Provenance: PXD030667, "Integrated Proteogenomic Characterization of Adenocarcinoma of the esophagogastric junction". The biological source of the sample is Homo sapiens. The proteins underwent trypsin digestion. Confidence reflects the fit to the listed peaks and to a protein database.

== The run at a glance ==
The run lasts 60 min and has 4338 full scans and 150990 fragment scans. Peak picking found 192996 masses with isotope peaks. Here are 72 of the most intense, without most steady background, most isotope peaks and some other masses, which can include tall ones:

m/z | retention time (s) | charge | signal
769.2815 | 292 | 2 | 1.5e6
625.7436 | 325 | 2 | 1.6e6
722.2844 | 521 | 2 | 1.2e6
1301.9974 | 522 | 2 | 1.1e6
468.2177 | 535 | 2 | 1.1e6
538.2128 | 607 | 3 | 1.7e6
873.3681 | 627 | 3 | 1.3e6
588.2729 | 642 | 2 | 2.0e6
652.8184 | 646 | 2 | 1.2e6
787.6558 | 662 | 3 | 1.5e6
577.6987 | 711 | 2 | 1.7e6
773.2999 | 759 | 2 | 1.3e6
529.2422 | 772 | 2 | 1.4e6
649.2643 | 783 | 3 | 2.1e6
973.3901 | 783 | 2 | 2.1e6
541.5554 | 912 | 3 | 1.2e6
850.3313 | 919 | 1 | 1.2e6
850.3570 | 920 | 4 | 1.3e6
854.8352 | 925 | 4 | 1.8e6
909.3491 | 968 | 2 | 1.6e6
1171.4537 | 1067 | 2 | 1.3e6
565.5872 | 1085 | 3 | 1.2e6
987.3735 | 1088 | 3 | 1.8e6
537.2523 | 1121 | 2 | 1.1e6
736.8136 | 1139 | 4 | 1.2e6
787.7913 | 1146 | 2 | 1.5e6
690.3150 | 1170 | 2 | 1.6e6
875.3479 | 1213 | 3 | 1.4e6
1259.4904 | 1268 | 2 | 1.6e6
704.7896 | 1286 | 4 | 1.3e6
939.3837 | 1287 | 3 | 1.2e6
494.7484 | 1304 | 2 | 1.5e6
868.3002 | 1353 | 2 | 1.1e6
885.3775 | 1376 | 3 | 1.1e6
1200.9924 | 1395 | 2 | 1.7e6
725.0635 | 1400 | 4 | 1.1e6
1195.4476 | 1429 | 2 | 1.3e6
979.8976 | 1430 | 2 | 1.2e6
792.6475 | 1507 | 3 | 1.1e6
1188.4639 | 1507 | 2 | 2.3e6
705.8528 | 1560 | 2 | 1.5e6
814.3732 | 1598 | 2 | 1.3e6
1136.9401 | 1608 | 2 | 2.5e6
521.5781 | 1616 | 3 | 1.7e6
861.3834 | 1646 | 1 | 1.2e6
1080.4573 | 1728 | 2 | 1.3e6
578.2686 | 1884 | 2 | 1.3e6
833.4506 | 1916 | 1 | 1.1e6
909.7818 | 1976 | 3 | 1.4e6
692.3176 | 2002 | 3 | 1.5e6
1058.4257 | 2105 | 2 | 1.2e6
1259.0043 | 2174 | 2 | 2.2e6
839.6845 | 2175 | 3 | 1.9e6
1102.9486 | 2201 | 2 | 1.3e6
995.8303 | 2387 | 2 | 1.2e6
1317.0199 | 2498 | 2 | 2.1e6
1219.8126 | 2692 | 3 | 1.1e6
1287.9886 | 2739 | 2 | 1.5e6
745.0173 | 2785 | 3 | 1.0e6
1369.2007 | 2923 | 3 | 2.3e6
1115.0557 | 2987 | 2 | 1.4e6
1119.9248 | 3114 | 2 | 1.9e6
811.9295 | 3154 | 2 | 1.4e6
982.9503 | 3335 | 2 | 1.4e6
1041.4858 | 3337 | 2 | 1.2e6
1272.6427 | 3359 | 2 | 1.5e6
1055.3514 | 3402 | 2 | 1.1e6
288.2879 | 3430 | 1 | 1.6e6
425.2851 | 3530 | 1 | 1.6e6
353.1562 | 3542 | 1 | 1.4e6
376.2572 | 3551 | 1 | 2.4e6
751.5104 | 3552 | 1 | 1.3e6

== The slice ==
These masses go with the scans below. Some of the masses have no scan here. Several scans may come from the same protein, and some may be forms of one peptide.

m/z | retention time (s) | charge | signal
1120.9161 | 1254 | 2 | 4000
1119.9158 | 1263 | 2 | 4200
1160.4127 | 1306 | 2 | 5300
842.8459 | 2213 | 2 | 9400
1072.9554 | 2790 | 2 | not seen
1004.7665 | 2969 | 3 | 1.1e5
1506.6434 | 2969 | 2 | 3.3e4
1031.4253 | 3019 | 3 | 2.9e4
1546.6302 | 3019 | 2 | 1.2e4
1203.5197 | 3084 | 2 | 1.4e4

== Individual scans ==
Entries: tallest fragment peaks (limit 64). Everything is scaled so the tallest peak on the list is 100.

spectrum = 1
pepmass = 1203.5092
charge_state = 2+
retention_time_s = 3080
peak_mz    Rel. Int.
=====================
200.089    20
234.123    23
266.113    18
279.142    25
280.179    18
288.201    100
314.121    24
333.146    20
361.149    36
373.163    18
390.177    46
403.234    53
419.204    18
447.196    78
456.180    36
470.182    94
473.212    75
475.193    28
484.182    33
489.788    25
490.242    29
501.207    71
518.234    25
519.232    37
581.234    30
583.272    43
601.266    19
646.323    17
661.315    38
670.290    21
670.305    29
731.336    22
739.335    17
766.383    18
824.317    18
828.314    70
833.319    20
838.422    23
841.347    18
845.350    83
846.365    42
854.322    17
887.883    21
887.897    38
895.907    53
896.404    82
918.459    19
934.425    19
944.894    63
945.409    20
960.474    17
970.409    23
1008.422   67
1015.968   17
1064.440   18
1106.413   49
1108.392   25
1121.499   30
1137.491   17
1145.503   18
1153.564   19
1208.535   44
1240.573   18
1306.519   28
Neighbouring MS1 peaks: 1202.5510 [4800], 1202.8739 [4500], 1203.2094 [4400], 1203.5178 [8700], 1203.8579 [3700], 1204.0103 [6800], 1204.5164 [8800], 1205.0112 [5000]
Fragment matches:
ion	m/z
y2 +IR	288.201
y3 +D	403.234
y5 +EE	661.315
y6 +S[+79.9663]	828.314
y8 +YD	1106.413
y10 +SL	1306.519
y16²⁺	944.894
b3 +NFQ	390.177
b4 +G	447.196
b5 +A	518.234
y8-H3PO4	1008.422
y9-H3PO4	1121.499
y10-H3PO4	1208.535
y16-H3PO4²⁺	895.907
y19-NH3²⁺	1064.440
y20-H2O²⁺	1137.491
b5-NH3	501.207
b9-NH3	841.347
a2	234.123
a4	419.204
a5	490.242
int. PGDAEL	583.272
y16-H3PO4²⁺+i	896.404
Rank 1: NFQGAPGDAELSLYDS[+79.9663]EEDIR (very strong)
From: Solute carrier family 26 member 9 (SLC26A9, Q7LBE3)

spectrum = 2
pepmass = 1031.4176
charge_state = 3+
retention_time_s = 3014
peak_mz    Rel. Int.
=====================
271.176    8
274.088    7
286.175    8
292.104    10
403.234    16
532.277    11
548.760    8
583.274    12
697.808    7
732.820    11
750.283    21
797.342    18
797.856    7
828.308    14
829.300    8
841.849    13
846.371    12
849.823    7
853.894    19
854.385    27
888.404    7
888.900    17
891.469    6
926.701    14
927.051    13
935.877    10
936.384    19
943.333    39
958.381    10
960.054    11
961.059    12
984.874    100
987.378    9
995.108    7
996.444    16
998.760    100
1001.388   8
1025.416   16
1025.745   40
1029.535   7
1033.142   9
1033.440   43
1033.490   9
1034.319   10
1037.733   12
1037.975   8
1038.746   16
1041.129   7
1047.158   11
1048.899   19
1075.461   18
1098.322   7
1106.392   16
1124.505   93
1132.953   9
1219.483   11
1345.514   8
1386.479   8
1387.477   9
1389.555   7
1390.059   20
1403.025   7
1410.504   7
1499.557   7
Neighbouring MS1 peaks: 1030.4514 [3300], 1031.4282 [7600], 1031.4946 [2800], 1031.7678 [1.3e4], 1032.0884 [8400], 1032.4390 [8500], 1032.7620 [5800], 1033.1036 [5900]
Relative to scan 1, this peptide measures about 686.23 Da heavier. Recurring here: that scan's y3, y6 and y8.
Fragment matches:
ion	m/z
y3 +DIR	403.234
y4 +E	532.277
y6 +S[+79.9663]E	828.308
y7 +D	943.333
y8 +Y	1106.392
y9 +L	1219.483
y10 +S[+79.9663]	1386.479
y11 +L	1499.557
y11²⁺	750.283
y16²⁺	984.874
y18²⁺ +GA	1048.899
y25³⁺	960.054
b9	996.444
b11 +GA	1124.505
b15²⁺	732.820
b16²⁺ +E	797.342
b17²⁺ +L	853.894
b20²⁺ +S[+79.9663]LY	1075.461
b21²⁺ +D	1132.953
b24²⁺ +S[+79.9663]EE	1345.514
b25²⁺ +D	1403.025
y2-NH3	271.176
y16-H3PO4²⁺	935.877
b18-H3PO4²⁺	888.404
precursor-H3PO4³⁺	998.760
precursor-H2O³⁺	1025.416
precursor-NH3³⁺	1025.745
y16-H3PO4²⁺+i	936.384
y10+i	1387.477
Rank 1: DVTPGHNFQGAPGDAELS[+79.9663]LYDS[+79.9663]EEDIR (strong)
From: Solute carrier family 26 member 9 (SLC26A9, Q7LBE3)

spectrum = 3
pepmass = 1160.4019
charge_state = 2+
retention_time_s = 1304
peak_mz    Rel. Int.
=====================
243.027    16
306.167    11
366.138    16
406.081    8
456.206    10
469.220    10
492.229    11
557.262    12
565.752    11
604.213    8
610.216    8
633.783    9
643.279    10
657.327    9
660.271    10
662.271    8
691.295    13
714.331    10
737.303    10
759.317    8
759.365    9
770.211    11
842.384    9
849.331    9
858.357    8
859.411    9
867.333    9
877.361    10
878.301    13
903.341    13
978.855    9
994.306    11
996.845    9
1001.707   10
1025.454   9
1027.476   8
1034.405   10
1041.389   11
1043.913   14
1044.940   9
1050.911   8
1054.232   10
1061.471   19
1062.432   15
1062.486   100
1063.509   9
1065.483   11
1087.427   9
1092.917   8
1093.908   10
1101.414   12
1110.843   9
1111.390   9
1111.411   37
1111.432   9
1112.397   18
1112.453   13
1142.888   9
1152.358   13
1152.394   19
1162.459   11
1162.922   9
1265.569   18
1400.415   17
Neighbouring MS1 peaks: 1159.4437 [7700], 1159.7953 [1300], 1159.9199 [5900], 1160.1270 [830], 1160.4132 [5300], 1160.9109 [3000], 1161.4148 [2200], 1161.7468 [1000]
Fragment matches:
ion	m/z
y4	492.229
y12	1400.415
y19-H3PO4²⁺	996.845
b5-H2O	456.206
Rank 1: EVGSTETSQDGDAS[+79.9663]SS[+79.9663]EGEMR with an M+1 precursor (very weak); alternatively EVGSTETSQDGDAS[+79.9663]S[+79.9663]SEGEMR with an M+1 precursor (very weak); alternatively EVGSTETSQDGDASS[+79.9663]S[+79.9663]EGEMR with an M+1 precursor (very weak)
From: PHD finger protein 23 (PHF23, Q9BUL5), if the peptide is right

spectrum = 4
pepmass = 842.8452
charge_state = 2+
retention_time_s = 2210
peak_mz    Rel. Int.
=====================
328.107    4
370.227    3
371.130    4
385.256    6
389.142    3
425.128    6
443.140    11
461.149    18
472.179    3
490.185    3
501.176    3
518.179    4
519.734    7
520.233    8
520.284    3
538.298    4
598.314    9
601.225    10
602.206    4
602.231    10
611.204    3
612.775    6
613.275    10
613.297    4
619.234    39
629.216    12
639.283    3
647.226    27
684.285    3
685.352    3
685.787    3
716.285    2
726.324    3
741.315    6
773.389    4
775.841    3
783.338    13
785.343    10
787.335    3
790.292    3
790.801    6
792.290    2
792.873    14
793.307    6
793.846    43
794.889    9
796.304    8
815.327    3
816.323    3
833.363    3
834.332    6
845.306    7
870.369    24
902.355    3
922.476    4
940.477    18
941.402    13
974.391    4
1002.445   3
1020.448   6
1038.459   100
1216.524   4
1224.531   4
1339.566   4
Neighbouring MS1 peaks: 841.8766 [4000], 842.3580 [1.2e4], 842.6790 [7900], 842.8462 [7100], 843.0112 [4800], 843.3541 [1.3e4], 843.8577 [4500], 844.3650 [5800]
Fragment matches:
ion	m/z
y3 +PLR	385.256
y5 +SS[+79.9663]	639.283
y6 +S	726.324
y7 +G	783.338
y8 +S	870.369
y9 +A	941.402
y10 +P	1038.459
y10²⁺	519.734
y11 +W	1224.531
y11²⁺	612.775
y12 +D	1339.566
b4	461.149
b5 +W	647.226
b7 +PA	815.327
b8 +S	902.355
y7-H3PO4	685.352
y10-H3PO4	940.477
y10-H2O	1020.448
b4-H2O	443.140
b5-H2O	629.216
a5	619.234
precursor-H3PO4²⁺	793.846
precursor-NH3²⁺	834.332
int. SDW	389.142
y10²⁺+i	520.233
b7+i	816.323
Rank 1: EESDWPASGSSS[+79.9663]PLR (moderate); alternatively EESDWPASGSS[+79.9663]SPLR (very weak)
From: PHD finger protein 23 (PHF23, Q9BUL5)

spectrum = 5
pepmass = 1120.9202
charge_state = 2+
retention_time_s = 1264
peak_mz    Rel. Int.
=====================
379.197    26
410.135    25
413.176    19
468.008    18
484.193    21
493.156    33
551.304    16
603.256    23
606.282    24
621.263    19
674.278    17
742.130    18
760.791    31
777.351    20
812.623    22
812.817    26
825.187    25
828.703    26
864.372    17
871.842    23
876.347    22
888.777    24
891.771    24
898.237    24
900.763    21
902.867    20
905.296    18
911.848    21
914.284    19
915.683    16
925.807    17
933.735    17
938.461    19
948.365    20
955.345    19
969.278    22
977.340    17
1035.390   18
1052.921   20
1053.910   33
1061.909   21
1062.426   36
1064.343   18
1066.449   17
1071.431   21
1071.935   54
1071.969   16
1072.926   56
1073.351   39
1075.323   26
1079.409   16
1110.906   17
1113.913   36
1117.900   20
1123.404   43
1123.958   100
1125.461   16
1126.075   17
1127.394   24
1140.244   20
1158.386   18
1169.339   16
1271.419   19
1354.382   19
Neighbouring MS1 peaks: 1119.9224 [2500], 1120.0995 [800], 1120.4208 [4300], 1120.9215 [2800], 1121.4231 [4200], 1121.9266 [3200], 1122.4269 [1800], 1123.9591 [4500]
Fragment matches:
ion	m/z
y5	621.263
y18²⁺	977.340
b6	603.256
precursor-H2O²⁺	1110.906
Rank 1: EVGSTETSQDGDASSS[+79.9663]EGEMR with an M+2 precursor (very weak); alternatively EVGSTETSQDGDAS[+79.9663]SSEGEMR with an M+2 precursor (very weak); alternatively EVGSTETS[+79.9663]QDGDASSSEGEMR with an M+2 precursor (very weak); alternatively EVGSTETSQDGDASS[+79.9663]SEGEMR with an M+2 precursor (very weak)
From: PHD finger protein 23 (PHF23, Q9BUL5), if the peptide is right

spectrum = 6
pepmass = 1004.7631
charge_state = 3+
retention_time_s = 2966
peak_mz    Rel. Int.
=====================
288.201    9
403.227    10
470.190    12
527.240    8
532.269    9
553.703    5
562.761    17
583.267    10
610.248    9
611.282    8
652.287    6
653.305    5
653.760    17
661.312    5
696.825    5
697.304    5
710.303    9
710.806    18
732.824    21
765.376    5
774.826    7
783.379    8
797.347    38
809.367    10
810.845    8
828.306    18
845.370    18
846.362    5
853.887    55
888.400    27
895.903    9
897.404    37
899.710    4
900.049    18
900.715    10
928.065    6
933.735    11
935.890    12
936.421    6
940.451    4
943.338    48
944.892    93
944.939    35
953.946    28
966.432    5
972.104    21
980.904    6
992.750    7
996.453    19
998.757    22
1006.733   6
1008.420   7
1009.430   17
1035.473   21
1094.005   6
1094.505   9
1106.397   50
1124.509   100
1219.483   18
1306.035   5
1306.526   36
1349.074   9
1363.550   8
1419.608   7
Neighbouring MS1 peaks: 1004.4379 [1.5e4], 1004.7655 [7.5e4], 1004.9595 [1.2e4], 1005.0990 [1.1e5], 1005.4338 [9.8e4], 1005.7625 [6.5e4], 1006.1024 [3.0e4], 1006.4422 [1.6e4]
Compared with scan 2, the neutral mass is about 79.96 Da lighter. The peaks in common include scan 2's b16²⁺, b17²⁺, y3, y4, y6, y7, y8 and y9. Moved by the same mass, divided by the ion's charge: that scan's b20²⁺ to 1035.473, y10 to 1306.526, y11 to 1419.608, y11²⁺ to 710.303, y16²⁺ to 944.892.
Fragment matches:
ion	m/z
y2 +IR	288.201
y3 +D	403.227
y4 +E	532.269
y5 +E	661.312
y6 +S[+79.9663]	828.306
y7 +D	943.338
y8 +Y	1106.397
y8²⁺	553.703
y9 +L	1219.483
y9²⁺	610.248
y10 +S	1306.526
y10²⁺	653.760
y11 +L	1419.608
y11²⁺	710.303
y12²⁺ +E	774.826
y16²⁺	944.892
y24²⁺	1349.074
b9	996.453
b10²⁺ +G	527.240
b11 +A	1124.509
b11²⁺	562.761
b12²⁺ +P	611.282
b14²⁺ +GD	697.304
b15²⁺ +A	732.824
b16²⁺ +E	797.347
b17²⁺ +L	853.887
b18²⁺ +S	897.404
b19²⁺ +L	953.946
b20²⁺ +Y	1035.473
y7-H3PO4	845.370
y8-H3PO4	1008.420
y16-H3PO4²⁺	895.903
y16-H2O²⁺	935.890
b18-H2O²⁺	888.400
b19-H2O²⁺	944.939
precursor-H3PO4³⁺	972.104
precursor-H2O³⁺	998.757
int. PGDAE	470.190
int. PGDAEL	583.267
Rank 1: DVTPGHNFQGAPGDAELSLYDS[+79.9663]EEDIR (very strong)
From: Solute carrier family 26 member 9 (SLC26A9, Q7LBE3)

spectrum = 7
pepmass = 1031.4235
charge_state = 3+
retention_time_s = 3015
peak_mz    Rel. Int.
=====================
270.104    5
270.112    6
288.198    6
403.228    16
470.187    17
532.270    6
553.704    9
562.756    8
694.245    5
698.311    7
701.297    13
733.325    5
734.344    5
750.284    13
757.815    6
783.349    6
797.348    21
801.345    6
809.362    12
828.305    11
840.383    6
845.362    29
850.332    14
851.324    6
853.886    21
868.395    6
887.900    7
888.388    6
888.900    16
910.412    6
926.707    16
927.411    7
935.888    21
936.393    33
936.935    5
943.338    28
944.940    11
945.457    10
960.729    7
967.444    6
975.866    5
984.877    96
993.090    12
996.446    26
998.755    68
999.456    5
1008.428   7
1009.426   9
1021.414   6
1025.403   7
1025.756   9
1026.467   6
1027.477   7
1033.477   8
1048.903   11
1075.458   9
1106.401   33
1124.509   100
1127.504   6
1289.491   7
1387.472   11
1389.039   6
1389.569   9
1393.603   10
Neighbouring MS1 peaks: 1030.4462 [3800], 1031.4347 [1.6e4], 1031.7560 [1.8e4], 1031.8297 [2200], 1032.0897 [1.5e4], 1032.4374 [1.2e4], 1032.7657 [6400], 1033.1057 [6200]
Same precursor as scan 2 and at about the same time. The peaks in common include scan 2's y3, y4, y6, y7, y8, y11²⁺, y16²⁺ and y18²⁺.
Fragment matches:
ion	m/z
y2 +IR	288.198
y3 +D	403.228
y4 +E	532.270
y6 +S[+79.9663]E	828.305
y7 +D	943.338
y8 +Y	1106.401
y8²⁺	553.704
y11²⁺ +LS[+79.9663]L	750.284
y13²⁺ +AE	850.332
y16²⁺ +PGD	984.877
y18²⁺ +GA	1048.903
y24²⁺	1389.039
b8	868.395
b9 +Q	996.446
b11 +GA	1124.509
b11²⁺	562.756
b14 +PGD	1393.603
b16²⁺ +AE	797.348
b17²⁺ +L	853.886
b20²⁺ +S[+79.9663]LY	1075.458
y7-H3PO4	845.362
y8-H3PO4	1008.428
y11-H3PO4²⁺	701.297
y13-H3PO4²⁺	801.345
y16-H3PO4²⁺	935.888
y16-H2O²⁺	975.866
b18-H3PO4²⁺	888.388
b19-H3PO4²⁺	944.940
b20-H3PO4²⁺	1026.467
precursor-H3PO4³⁺	998.755
precursor-H2O³⁺	1025.403
precursor-NH3³⁺	1025.756
int. PGDAE	470.187
y16-H3PO4²⁺+i	936.393
y8-H3PO4+i	1009.426
Rank 1: DVTPGHNFQGAPGDAELS[+79.9663]LYDS[+79.9663]EEDIR (very strong)
From: Solute carrier family 26 member 9 (SLC26A9, Q7LBE3)

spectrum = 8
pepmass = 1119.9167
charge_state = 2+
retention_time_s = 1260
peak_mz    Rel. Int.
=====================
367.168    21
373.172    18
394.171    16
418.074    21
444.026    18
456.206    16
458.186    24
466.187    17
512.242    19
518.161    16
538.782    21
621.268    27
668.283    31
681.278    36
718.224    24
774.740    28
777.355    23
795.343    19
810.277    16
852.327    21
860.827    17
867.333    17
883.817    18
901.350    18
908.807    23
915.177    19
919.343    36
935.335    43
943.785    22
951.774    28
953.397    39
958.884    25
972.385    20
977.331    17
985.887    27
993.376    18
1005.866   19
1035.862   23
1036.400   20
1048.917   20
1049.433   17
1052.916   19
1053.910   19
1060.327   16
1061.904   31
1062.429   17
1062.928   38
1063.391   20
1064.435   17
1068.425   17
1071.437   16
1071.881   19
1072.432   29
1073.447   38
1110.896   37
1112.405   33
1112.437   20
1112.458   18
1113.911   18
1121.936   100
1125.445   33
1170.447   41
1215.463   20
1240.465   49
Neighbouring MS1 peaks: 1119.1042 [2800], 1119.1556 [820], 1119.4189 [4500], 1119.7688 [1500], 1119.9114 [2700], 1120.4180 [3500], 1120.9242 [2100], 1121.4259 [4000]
Fragment matches:
ion	m/z
y5	621.268
y9	953.397
y10 +D	1068.425
y11 +G	1125.445
y12 +D	1240.465
y19²⁺	1005.866
b4	373.172
y15-NH3²⁺	810.277
b5-H2O	456.206
b11-H3PO4	1073.447
Rank 1: EVGSTET[+79.9663]SQDGDASSSEGEMR (weak); alternatively EVGSTETS[+79.9663]QDGDASSSEGEMR (very weak); alternatively EVGST[+79.9663]ETSQDGDASSSEGEMR (very weak)
From: PHD finger protein 23 (PHF23, Q9BUL5)

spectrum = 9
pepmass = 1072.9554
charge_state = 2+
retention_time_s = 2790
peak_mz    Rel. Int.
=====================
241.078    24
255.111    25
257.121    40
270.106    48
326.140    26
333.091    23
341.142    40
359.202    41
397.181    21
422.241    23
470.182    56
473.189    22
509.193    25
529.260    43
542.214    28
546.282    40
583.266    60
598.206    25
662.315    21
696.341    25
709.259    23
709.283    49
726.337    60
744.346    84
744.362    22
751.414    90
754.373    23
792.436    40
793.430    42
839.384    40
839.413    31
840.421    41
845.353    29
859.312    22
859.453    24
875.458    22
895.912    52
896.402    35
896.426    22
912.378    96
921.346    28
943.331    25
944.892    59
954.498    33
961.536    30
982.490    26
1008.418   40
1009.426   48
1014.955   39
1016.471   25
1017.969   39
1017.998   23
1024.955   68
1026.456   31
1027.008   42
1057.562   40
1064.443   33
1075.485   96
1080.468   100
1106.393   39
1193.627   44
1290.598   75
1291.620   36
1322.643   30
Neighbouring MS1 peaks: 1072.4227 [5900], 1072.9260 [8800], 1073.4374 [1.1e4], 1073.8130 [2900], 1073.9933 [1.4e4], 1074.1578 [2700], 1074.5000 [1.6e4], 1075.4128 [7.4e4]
Relative to scan 1, this peptide measures about 261.11 Da lighter. Recurring here: scan 1's y8 and y16²⁺. Shifted by that mass: scan 1's b5 to 257.121 (b3 here).
Fragment matches:
ion	m/z
y7	943.331
y8 +Y	1106.393
y16²⁺	944.892
b3 +QGA	257.121
b9	839.384
y7-H3PO4	845.353
y8-H3PO4	1008.418
y16-H3PO4²⁺	895.912
b6-NH3	509.193
b8-NH3	709.283
precursor-NH3²⁺	1064.443
y8-H3PO4+i	1009.426
Rank 1: QGAPGDAELSLYDS[+79.9663]EEDIR (weak)
From: Solute carrier family 26 member 9 (SLC26A9, Q7LBE3), if the peptide is right

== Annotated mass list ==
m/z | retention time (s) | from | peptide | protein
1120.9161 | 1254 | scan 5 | EVGSTETSQDGDASSS[+79.9663]EGEMR with an M+2 precursor (only a guess) | PHF23, if the peptide is right
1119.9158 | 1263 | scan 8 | EVGSTET[+79.9663]SQDGDASSSEGEMR (site uncertain) | PHF23
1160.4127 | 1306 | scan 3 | EVGSTETSQDGDAS[+79.9663]SS[+79.9663]EGEMR with an M+1 precursor (only a guess) | PHF23, if the peptide is right
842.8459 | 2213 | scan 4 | EESDWPASGSSS[+79.9663]PLR (site uncertain) | PHF23
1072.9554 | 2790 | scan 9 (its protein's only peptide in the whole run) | QGAPGDAELSLYDS[+79.9663]EEDIR (uncertain) | SLC26A9, if the peptide is right (rests on one peptide)
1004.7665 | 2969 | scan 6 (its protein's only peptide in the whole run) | DVTPGHNFQGAPGDAELSLYDS[+79.9663]EEDIR | SLC26A9 (rests on one peptide)
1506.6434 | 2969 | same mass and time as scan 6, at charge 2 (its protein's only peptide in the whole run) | DVTPGHNFQGAPGDAELSLYDS[+79.9663]EEDIR | SLC26A9 (rests on one peptide)
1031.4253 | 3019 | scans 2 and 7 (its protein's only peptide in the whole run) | DVTPGHNFQGAPGDAELS[+79.9663]LYDS[+79.9663]EEDIR | SLC26A9 (rests on one peptide)
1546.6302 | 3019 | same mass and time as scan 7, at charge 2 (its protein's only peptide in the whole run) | DVTPGHNFQGAPGDAELS[+79.9663]LYDS[+79.9663]EEDIR | SLC26A9 (rests on one peptide)
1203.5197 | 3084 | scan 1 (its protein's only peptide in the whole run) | NFQGAPGDAELSLYDS[+79.9663]EEDIR | SLC26A9 (rests on one peptide)

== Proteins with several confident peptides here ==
- Scans 1, 2, 6 and 7: 2 peptides of Solute carrier family 26 member 9 (SLC26A9, Q7LBE3). These scans cover residues 743-769 of its 791 residues. Scan 9 may belong here too.
- Scans 4 and 8: 2 peptides of PHD finger protein 23 (PHF23, Q9BUL5). These scans cover residues 53-67 and 302-322 of its 403 residues. Scans 3 and 5 may belong here too.